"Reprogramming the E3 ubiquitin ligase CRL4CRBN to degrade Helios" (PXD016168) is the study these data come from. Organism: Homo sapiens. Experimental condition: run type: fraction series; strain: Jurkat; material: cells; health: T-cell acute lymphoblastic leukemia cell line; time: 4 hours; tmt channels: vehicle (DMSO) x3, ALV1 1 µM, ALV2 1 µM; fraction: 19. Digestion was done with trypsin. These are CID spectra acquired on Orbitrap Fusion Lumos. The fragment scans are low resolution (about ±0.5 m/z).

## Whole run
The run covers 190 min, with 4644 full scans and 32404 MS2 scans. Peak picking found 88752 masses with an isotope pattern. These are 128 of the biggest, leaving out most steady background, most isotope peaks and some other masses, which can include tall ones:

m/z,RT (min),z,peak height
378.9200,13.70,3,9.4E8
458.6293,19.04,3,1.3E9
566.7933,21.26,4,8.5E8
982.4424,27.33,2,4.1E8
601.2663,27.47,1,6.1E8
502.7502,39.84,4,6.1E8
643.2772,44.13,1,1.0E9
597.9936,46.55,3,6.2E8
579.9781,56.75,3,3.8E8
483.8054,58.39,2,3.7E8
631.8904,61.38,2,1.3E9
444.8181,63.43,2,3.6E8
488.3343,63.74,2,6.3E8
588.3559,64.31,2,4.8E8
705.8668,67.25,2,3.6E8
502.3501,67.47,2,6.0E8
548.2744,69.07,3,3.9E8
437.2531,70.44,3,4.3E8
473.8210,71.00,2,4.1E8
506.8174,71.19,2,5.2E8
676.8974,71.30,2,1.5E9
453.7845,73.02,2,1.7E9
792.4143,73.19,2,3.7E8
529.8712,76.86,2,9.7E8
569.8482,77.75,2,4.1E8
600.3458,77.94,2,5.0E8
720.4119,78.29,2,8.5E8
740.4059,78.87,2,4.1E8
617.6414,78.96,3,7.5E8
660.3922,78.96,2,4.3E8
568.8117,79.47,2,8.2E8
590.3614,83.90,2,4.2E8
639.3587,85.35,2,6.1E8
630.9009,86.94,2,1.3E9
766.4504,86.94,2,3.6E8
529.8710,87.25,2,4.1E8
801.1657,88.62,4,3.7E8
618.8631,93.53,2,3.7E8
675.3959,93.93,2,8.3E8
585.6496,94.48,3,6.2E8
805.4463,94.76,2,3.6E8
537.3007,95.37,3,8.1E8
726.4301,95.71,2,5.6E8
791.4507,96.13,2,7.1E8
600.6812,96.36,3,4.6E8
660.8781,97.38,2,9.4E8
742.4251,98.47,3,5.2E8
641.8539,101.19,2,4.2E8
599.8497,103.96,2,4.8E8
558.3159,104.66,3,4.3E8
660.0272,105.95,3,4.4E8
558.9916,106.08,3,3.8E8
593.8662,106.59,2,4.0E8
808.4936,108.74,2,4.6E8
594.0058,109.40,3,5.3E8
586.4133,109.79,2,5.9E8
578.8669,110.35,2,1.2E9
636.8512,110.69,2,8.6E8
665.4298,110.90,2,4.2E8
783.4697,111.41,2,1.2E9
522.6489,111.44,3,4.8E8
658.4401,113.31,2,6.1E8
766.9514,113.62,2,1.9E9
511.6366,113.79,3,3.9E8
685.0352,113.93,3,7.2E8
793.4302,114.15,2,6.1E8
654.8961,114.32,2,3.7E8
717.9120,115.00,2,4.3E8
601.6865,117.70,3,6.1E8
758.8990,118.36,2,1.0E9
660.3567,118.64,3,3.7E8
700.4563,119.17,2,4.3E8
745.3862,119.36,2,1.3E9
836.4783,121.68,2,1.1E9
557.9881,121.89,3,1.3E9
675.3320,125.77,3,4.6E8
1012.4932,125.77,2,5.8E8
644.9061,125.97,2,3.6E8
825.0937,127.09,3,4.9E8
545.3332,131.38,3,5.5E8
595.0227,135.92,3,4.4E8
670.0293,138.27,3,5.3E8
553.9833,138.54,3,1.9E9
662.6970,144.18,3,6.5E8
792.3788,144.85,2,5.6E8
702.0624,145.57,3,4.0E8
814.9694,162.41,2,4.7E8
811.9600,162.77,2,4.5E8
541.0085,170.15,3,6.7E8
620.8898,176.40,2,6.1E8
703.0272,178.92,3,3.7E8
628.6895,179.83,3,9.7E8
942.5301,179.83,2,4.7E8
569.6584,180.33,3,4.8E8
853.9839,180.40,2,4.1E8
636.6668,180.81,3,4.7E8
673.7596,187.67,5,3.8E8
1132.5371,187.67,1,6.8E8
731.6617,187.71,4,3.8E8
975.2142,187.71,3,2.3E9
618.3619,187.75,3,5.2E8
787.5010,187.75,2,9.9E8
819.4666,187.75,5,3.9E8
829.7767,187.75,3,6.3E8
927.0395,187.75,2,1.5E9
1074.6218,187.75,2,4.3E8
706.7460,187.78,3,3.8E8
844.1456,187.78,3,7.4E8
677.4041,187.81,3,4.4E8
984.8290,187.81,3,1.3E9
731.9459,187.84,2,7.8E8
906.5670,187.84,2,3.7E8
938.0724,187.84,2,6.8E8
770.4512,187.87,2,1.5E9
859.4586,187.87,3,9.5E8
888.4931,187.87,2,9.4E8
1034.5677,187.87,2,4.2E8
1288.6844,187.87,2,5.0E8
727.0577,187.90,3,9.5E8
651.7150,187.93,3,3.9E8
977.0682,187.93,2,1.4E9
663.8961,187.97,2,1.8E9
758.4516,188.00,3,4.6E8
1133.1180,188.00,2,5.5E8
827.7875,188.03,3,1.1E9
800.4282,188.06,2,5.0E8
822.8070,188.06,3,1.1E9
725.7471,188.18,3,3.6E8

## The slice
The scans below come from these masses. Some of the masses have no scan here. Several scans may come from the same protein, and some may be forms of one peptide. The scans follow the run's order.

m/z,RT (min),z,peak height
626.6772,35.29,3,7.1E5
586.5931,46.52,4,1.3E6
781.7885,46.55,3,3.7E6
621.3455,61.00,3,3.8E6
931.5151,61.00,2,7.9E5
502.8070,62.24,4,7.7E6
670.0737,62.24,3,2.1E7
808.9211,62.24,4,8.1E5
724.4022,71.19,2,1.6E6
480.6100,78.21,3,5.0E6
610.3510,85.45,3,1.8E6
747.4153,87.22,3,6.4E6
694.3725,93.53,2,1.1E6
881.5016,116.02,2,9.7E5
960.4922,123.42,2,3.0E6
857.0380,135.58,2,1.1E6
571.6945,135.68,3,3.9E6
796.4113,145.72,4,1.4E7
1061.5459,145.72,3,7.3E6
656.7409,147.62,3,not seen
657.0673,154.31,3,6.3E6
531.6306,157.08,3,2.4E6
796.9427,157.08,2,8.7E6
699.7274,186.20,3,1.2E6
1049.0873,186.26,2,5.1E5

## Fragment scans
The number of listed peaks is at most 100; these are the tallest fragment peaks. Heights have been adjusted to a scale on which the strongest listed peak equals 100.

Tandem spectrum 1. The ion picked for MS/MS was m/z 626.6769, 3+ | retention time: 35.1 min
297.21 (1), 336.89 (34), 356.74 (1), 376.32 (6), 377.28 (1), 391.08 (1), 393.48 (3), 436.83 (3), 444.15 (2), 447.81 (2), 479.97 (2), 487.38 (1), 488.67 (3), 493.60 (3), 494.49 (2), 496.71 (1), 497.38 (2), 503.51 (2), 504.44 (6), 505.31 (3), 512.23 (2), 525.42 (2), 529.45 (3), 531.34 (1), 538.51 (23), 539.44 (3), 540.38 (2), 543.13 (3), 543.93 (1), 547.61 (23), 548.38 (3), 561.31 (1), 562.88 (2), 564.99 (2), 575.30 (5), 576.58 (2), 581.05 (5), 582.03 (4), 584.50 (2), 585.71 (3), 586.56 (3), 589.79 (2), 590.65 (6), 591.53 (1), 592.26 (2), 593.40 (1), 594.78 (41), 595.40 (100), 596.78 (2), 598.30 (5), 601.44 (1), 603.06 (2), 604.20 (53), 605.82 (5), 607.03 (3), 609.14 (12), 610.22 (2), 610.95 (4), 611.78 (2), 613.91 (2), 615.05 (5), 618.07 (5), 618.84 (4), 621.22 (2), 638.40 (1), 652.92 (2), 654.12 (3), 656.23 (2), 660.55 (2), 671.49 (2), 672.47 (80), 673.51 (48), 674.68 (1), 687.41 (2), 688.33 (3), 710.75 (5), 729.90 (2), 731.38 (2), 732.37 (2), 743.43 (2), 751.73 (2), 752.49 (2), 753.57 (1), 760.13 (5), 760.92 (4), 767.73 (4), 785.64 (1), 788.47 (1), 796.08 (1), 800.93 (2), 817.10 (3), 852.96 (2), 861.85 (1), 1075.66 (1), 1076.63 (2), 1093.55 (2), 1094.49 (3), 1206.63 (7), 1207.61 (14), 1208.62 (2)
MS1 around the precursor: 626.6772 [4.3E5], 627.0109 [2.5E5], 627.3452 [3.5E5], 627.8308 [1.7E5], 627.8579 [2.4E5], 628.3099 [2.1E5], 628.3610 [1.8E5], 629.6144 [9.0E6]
First choice: [+229.1629]-TNQNTGM[+15.9949]TLPAQK[+229.1629]
Estimated confidence: 99%
Explained peaks: 376.32 y1, 504.44 y2, 672.47 y4, 336.89 y4++, 687.41 b4, 547.61 b8++, 1206.63 b9, 604.20 b9++, 538.51 b8-H2O++, 594.78 b9-H2O++, 377.28 y1 isotope

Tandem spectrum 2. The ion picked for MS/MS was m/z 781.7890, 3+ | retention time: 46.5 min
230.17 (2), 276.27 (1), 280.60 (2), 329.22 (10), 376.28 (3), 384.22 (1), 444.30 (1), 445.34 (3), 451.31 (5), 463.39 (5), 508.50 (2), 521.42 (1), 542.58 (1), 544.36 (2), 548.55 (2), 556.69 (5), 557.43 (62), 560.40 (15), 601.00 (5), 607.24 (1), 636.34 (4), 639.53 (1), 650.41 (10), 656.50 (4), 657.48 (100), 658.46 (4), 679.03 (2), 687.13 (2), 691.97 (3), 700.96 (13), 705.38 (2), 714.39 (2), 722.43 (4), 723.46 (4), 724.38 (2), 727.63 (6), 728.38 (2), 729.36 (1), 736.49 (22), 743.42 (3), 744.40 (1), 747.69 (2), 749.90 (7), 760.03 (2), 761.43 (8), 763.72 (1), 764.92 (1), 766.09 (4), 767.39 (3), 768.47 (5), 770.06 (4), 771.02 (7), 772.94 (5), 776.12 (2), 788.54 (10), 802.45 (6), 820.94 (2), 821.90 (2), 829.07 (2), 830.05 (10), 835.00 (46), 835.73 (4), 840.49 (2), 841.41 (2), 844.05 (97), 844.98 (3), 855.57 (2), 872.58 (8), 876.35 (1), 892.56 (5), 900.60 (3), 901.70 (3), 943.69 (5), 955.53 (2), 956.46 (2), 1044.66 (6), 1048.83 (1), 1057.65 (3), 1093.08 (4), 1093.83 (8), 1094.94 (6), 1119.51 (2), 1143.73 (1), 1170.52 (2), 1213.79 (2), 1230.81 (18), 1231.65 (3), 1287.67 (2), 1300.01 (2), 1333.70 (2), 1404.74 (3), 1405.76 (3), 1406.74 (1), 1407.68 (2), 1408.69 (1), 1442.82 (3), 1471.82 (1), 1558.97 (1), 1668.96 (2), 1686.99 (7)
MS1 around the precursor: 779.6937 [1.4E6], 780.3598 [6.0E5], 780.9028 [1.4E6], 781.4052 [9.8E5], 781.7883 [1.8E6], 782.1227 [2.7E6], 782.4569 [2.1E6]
First choice: [+229.1629]-SQVK[+229.1629]PDSVTASQPPSK[+229.1629]
Estimated confidence: 99%
Explained peaks: 376.28 y1, 463.39 y2, 560.40 y3, 657.48 y4, 329.22 y4++, 872.58 y6, 943.69 y7, 1044.66 y8, 1143.73 y9, 1230.81 y10, 1442.82 y12, 900.60 y13++, 901.70 b4, 451.31 b4++, 557.43 b6++, 650.41 b8++, 700.96 b9++, 736.49 b10++, 1558.97 b11, 1686.99 b12, 844.05 b12++, 892.56 b13++, 768.47 y5-NH3, 691.97 b9-H2O++, 727.63 b10-H2O++, 771.02 b11-H2O++, 835.00 b12-H2O++, 658.46 y4 isotope, 1231.65 y10 isotope

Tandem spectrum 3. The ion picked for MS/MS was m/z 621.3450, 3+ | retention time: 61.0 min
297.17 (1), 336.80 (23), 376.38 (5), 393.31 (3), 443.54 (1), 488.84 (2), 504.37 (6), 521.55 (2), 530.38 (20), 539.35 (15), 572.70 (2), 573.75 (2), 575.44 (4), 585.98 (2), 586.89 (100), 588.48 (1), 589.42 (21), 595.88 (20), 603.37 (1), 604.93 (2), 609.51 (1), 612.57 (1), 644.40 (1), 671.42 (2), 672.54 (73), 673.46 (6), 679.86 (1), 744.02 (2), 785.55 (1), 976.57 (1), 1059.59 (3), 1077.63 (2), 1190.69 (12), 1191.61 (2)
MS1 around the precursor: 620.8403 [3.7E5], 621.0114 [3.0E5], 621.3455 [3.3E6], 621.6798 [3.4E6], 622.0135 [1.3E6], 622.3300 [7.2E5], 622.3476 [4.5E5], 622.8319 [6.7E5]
Relative to scan 1, the neutral mass is about 16.00 Da lighter. Recurring here: that scan's y1, y2, y4 and y4++. Moved by the same mass, divided by the ion's charge: that scan's b8++ to 539.35, b9 to 1190.69, b9++ to 595.88.
First choice: [+229.1629]-TNQNTGMTLPAQK[+229.1629]
Estimated confidence: 99%
Explained peaks: 376.38 y1, 504.37 y2, 575.44 y3, 672.54 y4, 336.80 y4++, 785.55 y5, 393.31 y5++, 976.57 b7, 488.84 b7++, 1077.63 b8, 539.35 b8++, 1190.69 b9, 595.88 b9++, 744.02 b12++, 1059.59 b8-H2O, 530.38 b8-H2O++, 586.89 b9-H2O++, 673.46 y4 isotope, 1191.61 b9 isotope

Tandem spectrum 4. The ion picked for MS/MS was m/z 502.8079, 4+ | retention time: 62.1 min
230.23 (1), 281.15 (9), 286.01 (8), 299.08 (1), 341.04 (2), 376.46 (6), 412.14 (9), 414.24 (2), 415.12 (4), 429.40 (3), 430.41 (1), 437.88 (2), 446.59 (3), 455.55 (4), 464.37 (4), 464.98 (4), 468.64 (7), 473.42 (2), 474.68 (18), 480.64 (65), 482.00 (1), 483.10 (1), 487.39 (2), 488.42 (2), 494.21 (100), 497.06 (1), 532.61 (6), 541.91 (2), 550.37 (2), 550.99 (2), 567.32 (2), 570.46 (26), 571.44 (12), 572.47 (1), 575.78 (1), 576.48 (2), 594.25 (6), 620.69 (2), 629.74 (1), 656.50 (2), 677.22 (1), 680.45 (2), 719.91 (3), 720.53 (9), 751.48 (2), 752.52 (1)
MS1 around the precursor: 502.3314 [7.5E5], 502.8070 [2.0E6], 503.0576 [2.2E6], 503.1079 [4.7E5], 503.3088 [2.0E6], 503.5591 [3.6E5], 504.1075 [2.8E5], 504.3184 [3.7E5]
First choice: [+229.1629]-SSYIAASTAK[+229.1629]PPK[+229.1629]
Estimated confidence: 99%
Explained peaks: 570.46 y3, 286.01 y3++, 464.37 y4++, 594.25 y7++, 412.14 b6++, 719.91 b10++, 571.44 y3 isotope

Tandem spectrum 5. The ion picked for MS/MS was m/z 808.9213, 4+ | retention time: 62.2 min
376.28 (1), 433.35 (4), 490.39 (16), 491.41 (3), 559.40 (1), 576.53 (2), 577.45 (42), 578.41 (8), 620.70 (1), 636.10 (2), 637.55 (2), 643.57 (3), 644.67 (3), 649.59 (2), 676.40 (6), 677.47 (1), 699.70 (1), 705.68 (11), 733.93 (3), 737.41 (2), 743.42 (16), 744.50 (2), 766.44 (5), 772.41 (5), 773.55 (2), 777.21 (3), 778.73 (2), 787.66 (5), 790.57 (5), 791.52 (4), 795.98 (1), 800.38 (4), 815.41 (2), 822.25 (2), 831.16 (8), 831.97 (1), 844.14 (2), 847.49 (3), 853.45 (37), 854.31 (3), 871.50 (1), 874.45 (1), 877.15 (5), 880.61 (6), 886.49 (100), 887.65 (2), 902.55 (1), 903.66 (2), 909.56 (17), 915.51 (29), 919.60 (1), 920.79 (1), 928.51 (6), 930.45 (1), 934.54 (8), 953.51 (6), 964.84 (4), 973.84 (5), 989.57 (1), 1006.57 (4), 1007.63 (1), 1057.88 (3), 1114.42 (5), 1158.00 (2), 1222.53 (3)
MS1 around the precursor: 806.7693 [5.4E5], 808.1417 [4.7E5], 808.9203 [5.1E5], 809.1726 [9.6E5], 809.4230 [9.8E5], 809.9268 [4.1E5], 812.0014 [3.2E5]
First choice: [+229.1629]-STSFRPGSVGSGHSSPTSPALSENVSGGK[+229.1629]
Estimated confidence: 99%
Explained peaks: 433.35 y2, 490.39 y3, 577.45 y4, 676.40 y5, 790.57 y6, 1006.57 y8, 705.68 b20+++, 743.42 b21+++, 853.45 b24+++, 886.49 b25+++, 915.51 b26+++, 934.54 b27+++ or a7, 491.41 y3 isotope, 578.41 y4 isotope, 677.47 y5 isotope, 1007.63 y8 isotope

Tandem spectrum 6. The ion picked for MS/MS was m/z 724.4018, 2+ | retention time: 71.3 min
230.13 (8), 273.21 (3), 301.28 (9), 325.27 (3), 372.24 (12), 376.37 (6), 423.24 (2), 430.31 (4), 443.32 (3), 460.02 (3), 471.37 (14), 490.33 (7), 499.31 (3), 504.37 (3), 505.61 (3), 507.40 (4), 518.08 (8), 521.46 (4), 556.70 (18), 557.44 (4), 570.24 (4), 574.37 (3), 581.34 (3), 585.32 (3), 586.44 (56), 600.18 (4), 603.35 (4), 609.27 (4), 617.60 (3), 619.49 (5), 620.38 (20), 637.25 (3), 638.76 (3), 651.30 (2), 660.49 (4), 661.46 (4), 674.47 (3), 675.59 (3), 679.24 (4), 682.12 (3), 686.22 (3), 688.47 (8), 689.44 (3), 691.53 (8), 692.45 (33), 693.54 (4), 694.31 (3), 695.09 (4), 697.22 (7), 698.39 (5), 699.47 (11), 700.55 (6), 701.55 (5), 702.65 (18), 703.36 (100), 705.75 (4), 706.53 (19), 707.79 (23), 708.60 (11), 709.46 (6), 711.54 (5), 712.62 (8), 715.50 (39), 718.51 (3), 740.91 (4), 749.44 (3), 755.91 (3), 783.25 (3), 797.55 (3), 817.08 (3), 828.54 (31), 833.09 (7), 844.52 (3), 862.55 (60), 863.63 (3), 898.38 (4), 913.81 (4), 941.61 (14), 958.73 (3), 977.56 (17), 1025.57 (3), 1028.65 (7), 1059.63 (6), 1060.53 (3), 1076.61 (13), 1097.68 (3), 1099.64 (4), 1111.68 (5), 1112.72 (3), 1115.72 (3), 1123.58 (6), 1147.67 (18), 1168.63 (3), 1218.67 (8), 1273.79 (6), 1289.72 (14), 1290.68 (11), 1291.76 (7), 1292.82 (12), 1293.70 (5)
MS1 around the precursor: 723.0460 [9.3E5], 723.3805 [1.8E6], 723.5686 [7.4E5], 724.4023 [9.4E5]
First choice: [+229.1629]-AAVDLEISSASR
Estimated confidence: 99%
Explained peaks: 507.40 y5, 620.38 y6, 749.44 y7, 862.55 y8, 977.56 y9, 1076.61 y10, 1147.67 y11, 301.28 b1, 372.24 b2, 471.37 b3, 586.44 b4, 699.47 b5, 828.54 b6, 941.61 b7, 1028.65 b8, 1115.72 b9, 1273.79 b11, 490.33 y5-NH3, 603.35 y6-NH3, 844.52 y8-H2O, 1059.63 y10-NH3, 1097.68 b9-H2O, 1168.63 b10-H2O, 273.21 a1, 443.32 a3, 715.50 precursor-H2O++, 700.55 b5 isotope, 863.63 y8 isotope, 1060.53 y10-NH3 isotope

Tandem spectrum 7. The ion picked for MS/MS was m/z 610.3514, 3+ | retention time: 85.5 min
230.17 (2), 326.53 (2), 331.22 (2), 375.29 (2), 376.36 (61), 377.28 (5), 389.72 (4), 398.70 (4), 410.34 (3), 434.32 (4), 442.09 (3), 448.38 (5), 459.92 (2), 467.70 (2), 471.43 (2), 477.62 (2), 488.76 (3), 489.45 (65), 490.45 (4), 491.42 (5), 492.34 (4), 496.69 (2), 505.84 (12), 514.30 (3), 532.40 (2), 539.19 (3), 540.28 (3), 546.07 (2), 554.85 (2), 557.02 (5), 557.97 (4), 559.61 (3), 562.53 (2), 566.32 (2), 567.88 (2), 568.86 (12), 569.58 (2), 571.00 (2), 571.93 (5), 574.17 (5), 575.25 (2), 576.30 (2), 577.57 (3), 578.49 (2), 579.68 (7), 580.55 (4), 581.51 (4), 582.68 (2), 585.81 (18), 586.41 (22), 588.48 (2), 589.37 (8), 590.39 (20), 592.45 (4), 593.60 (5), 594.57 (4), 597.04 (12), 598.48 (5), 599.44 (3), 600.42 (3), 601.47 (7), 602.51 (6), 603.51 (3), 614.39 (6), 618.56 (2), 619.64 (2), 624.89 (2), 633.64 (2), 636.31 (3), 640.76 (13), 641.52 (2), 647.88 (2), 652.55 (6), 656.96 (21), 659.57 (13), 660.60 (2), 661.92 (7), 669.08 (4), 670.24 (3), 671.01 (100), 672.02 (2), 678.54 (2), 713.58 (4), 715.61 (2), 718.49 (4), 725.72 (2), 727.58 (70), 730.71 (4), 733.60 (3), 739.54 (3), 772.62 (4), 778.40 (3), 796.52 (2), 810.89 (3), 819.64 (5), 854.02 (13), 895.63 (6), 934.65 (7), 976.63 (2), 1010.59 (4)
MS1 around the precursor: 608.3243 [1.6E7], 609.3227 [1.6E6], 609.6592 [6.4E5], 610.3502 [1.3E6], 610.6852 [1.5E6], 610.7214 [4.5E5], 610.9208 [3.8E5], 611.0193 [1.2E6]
First choice: [+229.1629]-HTIASGVDC[+57.0215]GLLK[+229.1629]
Estimated confidence: 99%
Explained peaks: 376.36 y1, 489.45 y2, 659.57 y4, 819.64 y5, 934.65 y6, 589.37 y9++, 581.51 b3, 652.55 b4, 739.54 b5, 796.52 b6, 895.63 b7, 448.38 b7++, 1010.59 b8, 505.84 b8++, 585.81 b9++, 671.01 b11++, 727.58 b12++, 471.43 y2-H2O, 377.28 y1 isotope, 490.45 y2 isotope, 660.60 y4 isotope

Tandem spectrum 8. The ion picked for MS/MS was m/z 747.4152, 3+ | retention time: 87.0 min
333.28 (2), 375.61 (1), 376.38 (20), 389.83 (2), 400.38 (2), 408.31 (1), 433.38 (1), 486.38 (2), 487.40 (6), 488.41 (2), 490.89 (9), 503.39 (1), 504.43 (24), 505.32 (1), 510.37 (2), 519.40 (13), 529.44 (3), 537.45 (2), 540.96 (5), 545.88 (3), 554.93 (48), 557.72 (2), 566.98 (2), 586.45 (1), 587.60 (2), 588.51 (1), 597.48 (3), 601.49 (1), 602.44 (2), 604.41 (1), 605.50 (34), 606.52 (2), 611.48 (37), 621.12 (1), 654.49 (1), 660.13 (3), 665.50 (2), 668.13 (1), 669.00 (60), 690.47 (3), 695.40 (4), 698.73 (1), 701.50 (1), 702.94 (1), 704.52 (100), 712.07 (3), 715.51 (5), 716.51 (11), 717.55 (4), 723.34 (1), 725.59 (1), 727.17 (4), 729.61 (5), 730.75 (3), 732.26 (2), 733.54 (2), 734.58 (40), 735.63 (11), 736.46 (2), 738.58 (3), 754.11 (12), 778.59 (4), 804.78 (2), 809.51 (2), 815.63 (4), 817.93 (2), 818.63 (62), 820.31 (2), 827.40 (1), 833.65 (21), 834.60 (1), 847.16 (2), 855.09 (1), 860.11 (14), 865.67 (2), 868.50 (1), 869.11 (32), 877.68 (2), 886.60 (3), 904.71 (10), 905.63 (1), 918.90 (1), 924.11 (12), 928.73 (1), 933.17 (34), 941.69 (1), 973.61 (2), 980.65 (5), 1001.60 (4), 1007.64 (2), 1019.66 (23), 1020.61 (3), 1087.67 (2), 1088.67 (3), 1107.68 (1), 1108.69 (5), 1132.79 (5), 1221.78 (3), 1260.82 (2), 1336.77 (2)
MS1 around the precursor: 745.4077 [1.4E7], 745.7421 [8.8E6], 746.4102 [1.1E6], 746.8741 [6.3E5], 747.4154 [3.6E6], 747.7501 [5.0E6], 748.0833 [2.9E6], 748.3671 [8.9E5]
First choice: [+229.1629]-VAHGALSDGAIDAVETQK[+229.1629]
Estimated confidence: 99%
Explained peaks: 376.38 y1, 504.43 y2, 605.50 y3, 734.58 y4, 833.65 y5, 904.71 y6, 1019.66 y7, 1132.79 y8, 566.98 y8++, 1260.82 y10, 537.45 b3, 665.50 b5, 778.59 b6, 980.65 b8, 490.89 b8++, 1108.69 b10, 554.93 b10++, 1221.78 b11, 611.48 b11++, 669.00 b12++, 704.52 b13++, 754.11 b14++, 818.63 b15++, 869.11 b16++, 933.17 b17++, 487.40 y2-NH3, 716.51 y4-H2O, 886.60 y6-H2O, 1001.60 y7-H2O, 545.88 b10-H2O++, 809.51 b15-H2O++, 860.11 b16-H2O++, 924.11 b17-H2O++, 519.40 b9++ or b3-H2O, 488.41 y2-NH3 isotope, 505.32 y2 isotope, 606.52 y3 isotope, 735.63 y4 isotope, 834.60 y5 isotope, 905.63 y6 isotope, 1020.61 y7 isotope

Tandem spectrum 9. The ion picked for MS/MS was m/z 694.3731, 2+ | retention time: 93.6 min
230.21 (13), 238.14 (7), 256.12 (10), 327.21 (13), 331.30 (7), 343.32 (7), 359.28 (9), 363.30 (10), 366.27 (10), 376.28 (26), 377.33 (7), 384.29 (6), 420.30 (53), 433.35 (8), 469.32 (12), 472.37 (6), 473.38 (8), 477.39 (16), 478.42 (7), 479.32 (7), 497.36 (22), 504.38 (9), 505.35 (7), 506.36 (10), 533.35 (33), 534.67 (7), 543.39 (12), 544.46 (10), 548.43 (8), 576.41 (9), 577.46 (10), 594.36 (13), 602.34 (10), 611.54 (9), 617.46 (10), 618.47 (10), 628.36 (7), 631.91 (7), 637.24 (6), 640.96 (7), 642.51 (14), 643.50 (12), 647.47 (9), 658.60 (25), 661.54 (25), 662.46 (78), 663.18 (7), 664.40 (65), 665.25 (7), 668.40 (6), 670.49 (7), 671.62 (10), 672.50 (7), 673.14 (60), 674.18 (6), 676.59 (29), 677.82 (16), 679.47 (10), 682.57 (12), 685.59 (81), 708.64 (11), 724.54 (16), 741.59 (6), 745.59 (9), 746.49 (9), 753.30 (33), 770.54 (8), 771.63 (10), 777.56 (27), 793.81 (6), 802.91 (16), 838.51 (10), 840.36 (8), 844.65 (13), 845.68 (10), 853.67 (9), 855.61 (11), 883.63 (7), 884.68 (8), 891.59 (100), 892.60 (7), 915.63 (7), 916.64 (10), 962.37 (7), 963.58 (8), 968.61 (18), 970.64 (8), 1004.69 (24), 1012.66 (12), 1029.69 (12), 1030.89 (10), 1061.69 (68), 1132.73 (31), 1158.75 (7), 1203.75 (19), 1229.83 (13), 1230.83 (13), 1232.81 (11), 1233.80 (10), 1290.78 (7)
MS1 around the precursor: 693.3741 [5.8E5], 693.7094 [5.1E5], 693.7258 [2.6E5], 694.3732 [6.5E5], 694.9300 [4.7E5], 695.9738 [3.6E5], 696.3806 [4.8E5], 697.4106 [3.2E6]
First choice: no peptide assigned

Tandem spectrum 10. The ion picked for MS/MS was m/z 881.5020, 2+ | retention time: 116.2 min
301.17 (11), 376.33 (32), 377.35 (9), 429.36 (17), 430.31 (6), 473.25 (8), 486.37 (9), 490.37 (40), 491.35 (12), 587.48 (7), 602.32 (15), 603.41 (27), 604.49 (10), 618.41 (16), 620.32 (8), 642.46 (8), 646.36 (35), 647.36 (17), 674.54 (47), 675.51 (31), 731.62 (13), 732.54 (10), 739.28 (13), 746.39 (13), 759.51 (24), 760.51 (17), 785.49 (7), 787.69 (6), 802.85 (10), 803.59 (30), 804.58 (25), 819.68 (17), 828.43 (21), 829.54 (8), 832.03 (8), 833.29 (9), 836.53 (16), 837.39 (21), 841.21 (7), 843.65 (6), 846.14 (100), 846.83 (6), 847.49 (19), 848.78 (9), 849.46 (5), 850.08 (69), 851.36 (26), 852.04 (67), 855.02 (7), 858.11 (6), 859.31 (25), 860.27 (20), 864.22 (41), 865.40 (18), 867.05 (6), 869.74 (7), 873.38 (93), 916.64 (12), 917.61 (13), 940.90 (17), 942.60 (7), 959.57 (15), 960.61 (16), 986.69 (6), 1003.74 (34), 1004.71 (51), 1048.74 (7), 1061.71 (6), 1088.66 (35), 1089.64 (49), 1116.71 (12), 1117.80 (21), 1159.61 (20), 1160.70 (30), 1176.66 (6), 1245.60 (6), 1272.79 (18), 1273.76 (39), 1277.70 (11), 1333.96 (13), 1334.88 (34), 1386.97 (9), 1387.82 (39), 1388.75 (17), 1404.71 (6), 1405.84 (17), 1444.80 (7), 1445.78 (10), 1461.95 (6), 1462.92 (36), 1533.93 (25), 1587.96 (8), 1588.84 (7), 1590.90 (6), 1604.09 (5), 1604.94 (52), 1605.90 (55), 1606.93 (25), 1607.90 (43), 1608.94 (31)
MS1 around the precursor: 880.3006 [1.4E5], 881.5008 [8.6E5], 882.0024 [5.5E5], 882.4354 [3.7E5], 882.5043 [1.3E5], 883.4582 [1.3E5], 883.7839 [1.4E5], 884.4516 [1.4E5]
First choice: [+229.1629]-AQGC[+57.0215]ISLEALNK[+229.1629]
Estimated confidence: 99%
Explained peaks: 376.33 y1, 490.37 y2, 603.41 y3, 674.54 y4, 803.59 y5, 916.64 y6, 1003.74 y7, 1116.71 y8, 1461.95 y11, 731.62 y11++, 301.17 b1, 429.36 b2, 486.37 b3, 646.36 b4, 759.51 b5, 959.57 b7, 1088.66 b8, 1159.61 b9, 1272.79 b10, 473.25 y2-NH3, 785.49 y5-H2O, 986.69 y7-NH3, 1444.80 y11-NH3, 828.43 b6-H2O, 942.60 b7-NH3, 618.41 a4, 873.38 precursor-NH3++, 377.35 y1 isotope, 430.31 b2 isotope, 491.35 y2 isotope, 604.49 y3 isotope, 647.36 b4 isotope, 829.54 b6-H2O isotope

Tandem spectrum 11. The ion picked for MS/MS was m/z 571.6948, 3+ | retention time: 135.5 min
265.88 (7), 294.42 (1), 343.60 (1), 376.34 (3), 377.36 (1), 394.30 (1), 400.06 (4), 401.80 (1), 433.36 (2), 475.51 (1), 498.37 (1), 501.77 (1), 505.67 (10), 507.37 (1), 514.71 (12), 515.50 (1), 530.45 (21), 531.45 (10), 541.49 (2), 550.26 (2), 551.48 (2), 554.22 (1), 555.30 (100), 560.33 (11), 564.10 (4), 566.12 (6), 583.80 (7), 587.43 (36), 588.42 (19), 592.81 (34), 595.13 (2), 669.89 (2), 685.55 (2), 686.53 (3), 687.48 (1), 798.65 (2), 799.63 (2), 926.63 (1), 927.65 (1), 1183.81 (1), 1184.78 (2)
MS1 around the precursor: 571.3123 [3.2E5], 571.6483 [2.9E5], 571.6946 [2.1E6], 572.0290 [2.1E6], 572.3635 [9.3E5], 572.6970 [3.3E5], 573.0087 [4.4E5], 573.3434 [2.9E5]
First choice: [+229.1629]-GTLIAIQTVGPGK[+229.1629]
Estimated confidence: 99%
Explained peaks: 376.34 y1, 433.36 y2, 530.45 y3, 265.88 y3++, 587.43 y4, 686.53 y5, 685.55 b5, 798.65 b6, 400.06 b6++, 926.63 b7, 564.10 b9++, 1183.81 b10, 592.81 b10++, 555.30 b9-H2O++, 514.71 b8++ or y8++, 566.12 precursor-H2O+++, 377.36 y1 isotope, 531.45 y3 isotope, 588.42 y4 isotope, 687.48 y5 isotope

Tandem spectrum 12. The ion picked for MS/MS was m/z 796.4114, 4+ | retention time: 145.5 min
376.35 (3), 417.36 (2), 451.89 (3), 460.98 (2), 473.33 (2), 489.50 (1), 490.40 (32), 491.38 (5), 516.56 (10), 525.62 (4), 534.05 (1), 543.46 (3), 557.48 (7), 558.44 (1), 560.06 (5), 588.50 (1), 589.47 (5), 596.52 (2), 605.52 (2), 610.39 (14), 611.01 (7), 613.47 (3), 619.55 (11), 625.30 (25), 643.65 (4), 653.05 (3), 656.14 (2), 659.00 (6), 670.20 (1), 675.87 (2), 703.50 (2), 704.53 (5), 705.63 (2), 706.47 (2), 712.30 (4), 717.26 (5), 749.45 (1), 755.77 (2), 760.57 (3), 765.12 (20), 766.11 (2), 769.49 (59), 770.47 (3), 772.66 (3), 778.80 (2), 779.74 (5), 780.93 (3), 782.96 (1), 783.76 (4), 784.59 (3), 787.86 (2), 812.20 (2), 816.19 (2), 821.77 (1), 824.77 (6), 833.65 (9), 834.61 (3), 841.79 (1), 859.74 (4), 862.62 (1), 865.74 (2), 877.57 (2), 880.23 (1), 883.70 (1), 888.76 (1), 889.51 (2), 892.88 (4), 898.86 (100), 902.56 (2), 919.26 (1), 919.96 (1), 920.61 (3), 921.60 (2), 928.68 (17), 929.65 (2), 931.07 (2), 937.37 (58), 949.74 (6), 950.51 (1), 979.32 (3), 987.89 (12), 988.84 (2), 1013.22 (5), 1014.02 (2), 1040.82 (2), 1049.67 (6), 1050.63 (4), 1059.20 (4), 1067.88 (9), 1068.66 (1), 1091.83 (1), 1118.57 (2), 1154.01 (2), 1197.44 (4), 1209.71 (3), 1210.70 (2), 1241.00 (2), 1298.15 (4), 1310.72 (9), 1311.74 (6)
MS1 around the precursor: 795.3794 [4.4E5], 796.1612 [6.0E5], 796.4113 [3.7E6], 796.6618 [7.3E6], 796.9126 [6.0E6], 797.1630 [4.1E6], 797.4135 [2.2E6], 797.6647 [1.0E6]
First choice: [+229.1629]-TLIFESEC[+57.0215]TPQSQFSIHASSNVNK[+229.1629]
Estimated confidence: 99%
Explained peaks: 376.35 y1, 490.40 y2, 589.47 y3, 937.37 y15++, 625.30 y15+++, 987.89 y16++, 1067.88 y17++, 557.48 b3, 704.53 b4, 833.65 b5, 920.61 b6, 1049.67 b7, 1209.71 b8, 1310.72 b9, 473.33 y2-NH3, 902.56 b6-H2O, 491.38 y2 isotope, 558.44 b3 isotope, 705.63 b4 isotope, 834.61 b5 isotope, 921.60 b6 isotope, 1050.63 b7 isotope, 1210.70 b8 isotope, 1311.74 b9 isotope

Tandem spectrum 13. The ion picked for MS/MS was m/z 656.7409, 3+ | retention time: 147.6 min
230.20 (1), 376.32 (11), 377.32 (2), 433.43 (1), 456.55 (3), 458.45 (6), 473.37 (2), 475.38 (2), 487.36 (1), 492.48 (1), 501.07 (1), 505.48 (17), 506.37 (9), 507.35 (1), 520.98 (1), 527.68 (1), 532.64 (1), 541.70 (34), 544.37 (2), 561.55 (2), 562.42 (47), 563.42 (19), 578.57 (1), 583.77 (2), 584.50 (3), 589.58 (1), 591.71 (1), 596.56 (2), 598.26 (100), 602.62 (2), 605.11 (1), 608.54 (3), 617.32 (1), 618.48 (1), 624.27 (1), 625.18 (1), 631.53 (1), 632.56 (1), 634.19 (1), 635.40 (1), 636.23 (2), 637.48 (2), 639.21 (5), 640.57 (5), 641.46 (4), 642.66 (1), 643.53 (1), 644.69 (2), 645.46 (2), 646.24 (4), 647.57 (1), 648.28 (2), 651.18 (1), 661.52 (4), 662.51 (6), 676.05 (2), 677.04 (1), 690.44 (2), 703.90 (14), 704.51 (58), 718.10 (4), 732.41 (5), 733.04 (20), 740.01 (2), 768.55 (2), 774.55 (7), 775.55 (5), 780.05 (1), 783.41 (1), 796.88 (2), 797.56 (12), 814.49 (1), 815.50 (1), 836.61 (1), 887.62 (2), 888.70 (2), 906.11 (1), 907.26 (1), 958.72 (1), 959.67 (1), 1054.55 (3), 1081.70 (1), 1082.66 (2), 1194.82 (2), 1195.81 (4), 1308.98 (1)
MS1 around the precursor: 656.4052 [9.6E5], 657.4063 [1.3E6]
First choice: [+229.1629]-RPNGVSAVALLVGEK[+229.1629]
Estimated confidence: 99%
Explained peaks: 376.32 y1, 505.48 y2, 562.42 y3, 661.52 y4, 774.55 y5, 608.54 y10++, 456.55 b7++, 541.70 b9++, 598.26 b10++, 703.90 b12++, 732.41 b13++, 637.48 b4-NH3, 563.42 y3 isotope

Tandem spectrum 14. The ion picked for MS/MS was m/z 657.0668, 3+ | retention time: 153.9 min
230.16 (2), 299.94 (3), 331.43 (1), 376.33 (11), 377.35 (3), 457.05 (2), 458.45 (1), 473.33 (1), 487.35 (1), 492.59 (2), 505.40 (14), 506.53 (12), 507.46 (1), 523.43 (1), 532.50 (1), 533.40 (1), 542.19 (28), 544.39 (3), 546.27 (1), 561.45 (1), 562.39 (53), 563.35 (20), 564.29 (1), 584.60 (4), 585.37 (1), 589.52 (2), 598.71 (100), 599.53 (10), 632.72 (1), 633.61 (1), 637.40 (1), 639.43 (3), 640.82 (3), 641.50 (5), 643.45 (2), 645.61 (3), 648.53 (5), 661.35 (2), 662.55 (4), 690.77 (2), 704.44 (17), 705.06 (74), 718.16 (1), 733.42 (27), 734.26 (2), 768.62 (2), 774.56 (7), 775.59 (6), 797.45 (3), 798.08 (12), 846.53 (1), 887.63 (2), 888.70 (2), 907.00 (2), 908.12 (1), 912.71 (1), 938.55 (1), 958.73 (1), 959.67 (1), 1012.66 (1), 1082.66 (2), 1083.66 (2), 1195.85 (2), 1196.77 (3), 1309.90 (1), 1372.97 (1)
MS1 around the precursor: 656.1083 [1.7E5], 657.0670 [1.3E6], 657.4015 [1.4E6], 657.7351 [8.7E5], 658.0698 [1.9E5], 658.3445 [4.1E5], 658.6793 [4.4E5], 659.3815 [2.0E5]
Relative to scan 13, the neutral mass is about 0.98 Da heavier. Shared peaks include that scan's b9++, b10++, y1, y2, y3 and y5.
First choice: [+229.1629]-RPN[+0.9840]GVSAVALLVGEK[+229.1629]
Estimated confidence: 85%
Close rivals: anything else, 15%
Explained peaks: 376.33 y1, 505.40 y2, 562.39 y3, 774.56 y5, 887.63 y6, 299.94 b3++, 457.05 b7++, 1082.66 b9, 542.19 b9++, 598.71 b10++, 704.44 b12++, 733.42 b13++, 797.45 b14++, 544.39 y3-H2O, 643.45 y4-H2O, 377.35 y1 isotope, 563.35 y3 isotope, 888.70 y6 isotope

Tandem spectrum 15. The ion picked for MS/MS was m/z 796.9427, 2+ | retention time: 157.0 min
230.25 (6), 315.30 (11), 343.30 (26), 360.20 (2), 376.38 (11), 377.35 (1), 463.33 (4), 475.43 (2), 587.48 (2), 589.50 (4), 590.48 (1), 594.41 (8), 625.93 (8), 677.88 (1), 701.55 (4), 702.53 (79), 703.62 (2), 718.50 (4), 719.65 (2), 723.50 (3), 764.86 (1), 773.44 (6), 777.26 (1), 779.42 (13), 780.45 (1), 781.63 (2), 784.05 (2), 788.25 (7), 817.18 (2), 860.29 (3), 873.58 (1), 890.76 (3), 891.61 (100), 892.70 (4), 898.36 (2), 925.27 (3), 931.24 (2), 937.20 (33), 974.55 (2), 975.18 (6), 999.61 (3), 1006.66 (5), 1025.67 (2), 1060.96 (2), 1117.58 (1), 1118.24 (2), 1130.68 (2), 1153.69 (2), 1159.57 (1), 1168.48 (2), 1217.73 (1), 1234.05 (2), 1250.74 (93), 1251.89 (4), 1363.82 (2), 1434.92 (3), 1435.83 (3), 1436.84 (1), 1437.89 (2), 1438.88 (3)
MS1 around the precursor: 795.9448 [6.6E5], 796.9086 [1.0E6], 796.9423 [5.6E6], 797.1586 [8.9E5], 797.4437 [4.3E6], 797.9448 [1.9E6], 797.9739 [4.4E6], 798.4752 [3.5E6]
First choice: [+229.1629]-IPFDPAEMSK[+229.1629]
Estimated confidence: 99%
Explained peaks: 376.38 y1, 463.33 y2, 594.41 y3, 723.50 y4, 891.61 y6, 1006.66 y7, 1250.74 y9, 625.93 y9++, 343.30 b1, 587.48 b3, 702.53 b4, 999.61 b7, 1130.68 b8, 1217.73 b9, 873.58 y6-H2O, 781.63 b5-H2O, 315.30 a1, 788.25 precursor-H2O++, 377.35 y1 isotope, 703.62 b4 isotope, 892.70 y6 isotope, 1251.89 y9 isotope

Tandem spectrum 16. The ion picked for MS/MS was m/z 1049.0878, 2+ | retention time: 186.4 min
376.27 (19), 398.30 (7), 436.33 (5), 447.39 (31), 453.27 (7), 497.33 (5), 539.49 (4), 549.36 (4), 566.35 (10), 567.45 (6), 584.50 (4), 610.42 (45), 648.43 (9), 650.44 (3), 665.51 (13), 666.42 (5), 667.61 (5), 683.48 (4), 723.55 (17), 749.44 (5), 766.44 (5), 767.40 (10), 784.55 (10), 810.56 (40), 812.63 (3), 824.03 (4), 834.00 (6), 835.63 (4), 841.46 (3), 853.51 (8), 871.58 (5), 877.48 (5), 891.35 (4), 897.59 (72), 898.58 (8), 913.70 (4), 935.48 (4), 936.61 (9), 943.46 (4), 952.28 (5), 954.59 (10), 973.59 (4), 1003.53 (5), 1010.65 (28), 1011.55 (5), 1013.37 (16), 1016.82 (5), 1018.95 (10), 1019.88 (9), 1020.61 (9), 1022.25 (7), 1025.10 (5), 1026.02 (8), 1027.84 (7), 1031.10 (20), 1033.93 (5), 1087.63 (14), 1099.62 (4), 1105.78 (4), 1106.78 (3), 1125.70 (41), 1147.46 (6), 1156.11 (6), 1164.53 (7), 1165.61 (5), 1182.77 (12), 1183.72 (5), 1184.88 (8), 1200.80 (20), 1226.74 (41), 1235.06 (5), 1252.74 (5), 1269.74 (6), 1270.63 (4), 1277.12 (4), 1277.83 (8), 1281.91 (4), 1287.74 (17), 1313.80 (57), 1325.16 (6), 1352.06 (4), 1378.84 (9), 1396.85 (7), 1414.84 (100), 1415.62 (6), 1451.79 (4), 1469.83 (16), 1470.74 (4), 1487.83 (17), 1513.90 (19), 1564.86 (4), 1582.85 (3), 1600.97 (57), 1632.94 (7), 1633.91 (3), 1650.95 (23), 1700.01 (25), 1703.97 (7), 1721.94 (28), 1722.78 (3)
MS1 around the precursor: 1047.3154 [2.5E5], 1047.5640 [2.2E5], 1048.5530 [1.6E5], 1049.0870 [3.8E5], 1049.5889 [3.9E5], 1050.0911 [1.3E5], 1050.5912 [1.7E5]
First choice: NLGIVSVTSTDISSLYAK[+229.1629]
Estimated confidence: 99%
Explained peaks: 376.27 y1, 447.39 y2, 610.42 y3, 723.55 y4, 810.56 y5, 897.59 y6, 1010.65 y7, 1125.70 y8, 1226.74 y9, 1313.80 y10, 1414.84 y11, 1513.90 y12, 1600.97 y13, 1700.01 y14, 398.30 b4, 497.33 b5, 584.50 b6, 683.48 b7, 784.55 b8, 871.58 b9, 1087.63 b11, 1200.80 b12, 1287.74 b13, 1487.83 b15, 1650.95 b16, 1721.94 b17, 648.43 y10-H2O++, 1396.85 y11-H2O, 1582.85 y13-H2O, 566.35 b6-H2O, 665.51 b7-H2O, 766.44 b8-H2O, 767.40 b8-NH3, 853.51 b9-H2O, 954.59 b10-H2O, 1182.77 b12-H2O, 1269.74 b13-H2O, 1469.83 b15-H2O, 1632.94 b16-H2O, 1703.97 b17-H2O, 898.58 y6 isotope, 1011.55 y7 isotope, 1722.78 b17 isotope

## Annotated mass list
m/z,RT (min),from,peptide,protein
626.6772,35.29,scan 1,[+229.1629]-TNQNTGM[+15.9949]TLPAQK[+229.1629],RIGI
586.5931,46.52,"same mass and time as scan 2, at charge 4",[+229.1629]-SQVK[+229.1629]PDSVTASQPPSK[+229.1629],SPEN
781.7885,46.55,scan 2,[+229.1629]-SQVK[+229.1629]PDSVTASQPPSK[+229.1629],SPEN
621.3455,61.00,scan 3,[+229.1629]-TNQNTGMTLPAQK[+229.1629],RIGI
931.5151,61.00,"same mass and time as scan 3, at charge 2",[+229.1629]-TNQNTGMTLPAQK[+229.1629],RIGI
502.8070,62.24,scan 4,[+229.1629]-SSYIAASTAK[+229.1629]PPK[+229.1629],TRMT1L
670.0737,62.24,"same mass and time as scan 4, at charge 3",[+229.1629]-SSYIAASTAK[+229.1629]PPK[+229.1629],TRMT1L
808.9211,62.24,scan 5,[+229.1629]-STSFRPGSVGSGHSSPTSPALSENVSGGK[+229.1629],SETDB1
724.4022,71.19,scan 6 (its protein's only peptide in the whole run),[+229.1629]-AAVDLEISSASR,REV1 (rests on one peptide)
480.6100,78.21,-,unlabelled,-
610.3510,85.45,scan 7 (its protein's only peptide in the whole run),[+229.1629]-HTIASGVDC[+57.0215]GLLK[+229.1629],SAPCD2 (rests on one peptide)
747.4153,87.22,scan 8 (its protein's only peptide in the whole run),[+229.1629]-VAHGALSDGAIDAVETQK[+229.1629],MCM3AP (rests on one peptide)
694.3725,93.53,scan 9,unlabelled,-
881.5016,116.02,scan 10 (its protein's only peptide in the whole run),[+229.1629]-AQGC[+57.0215]ISLEALNK[+229.1629],POLK (rests on one peptide)
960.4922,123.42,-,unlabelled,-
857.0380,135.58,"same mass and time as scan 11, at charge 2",[+229.1629]-GTLIAIQTVGPGK[+229.1629],SETDB1
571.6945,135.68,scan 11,[+229.1629]-GTLIAIQTVGPGK[+229.1629],SETDB1
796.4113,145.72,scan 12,[+229.1629]-TLIFESEC[+57.0215]TPQSQFSIHASSNVNK[+229.1629],TRMT1L
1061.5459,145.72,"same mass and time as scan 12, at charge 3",[+229.1629]-TLIFESEC[+57.0215]TPQSQFSIHASSNVNK[+229.1629],TRMT1L
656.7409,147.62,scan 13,[+229.1629]-RPNGVSAVALLVGEK[+229.1629],C9orf78
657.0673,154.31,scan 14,[+229.1629]-RPN[+0.9840]GVSAVALLVGEK[+229.1629],C9orf78
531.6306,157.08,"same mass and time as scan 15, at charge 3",[+229.1629]-IPFDPAEMSK[+229.1629],RIGI
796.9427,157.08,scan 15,[+229.1629]-IPFDPAEMSK[+229.1629],RIGI
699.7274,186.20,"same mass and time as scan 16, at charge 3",NLGIVSVTSTDISSLYAK[+229.1629],TRMT1L
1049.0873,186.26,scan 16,NLGIVSVTSTDISSLYAK[+229.1629],TRMT1L

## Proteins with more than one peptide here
- Scans 1, 3 and 15: 2 peptides of Antiviral innate immune response receptor RIG-I (RIGI, O95786). These scans cover residues 667-679 and 916-925 of its 925 residues.
- Scans 4, 12 and 16: 3 peptides of tRNA (guanine(27)-N(2))-dimethyltransferase (TRMT1L, Q7Z2T5). These scans cover residues 214-226, 391-408 and 562-585 of its 733 residues.
- Scans 5 and 11: 2 peptides of Histone-lysine N-methyltransferase SETDB1 (SETDB1, Q15047). These scans cover residues 216-228 and 491-519 of its 1291 residues.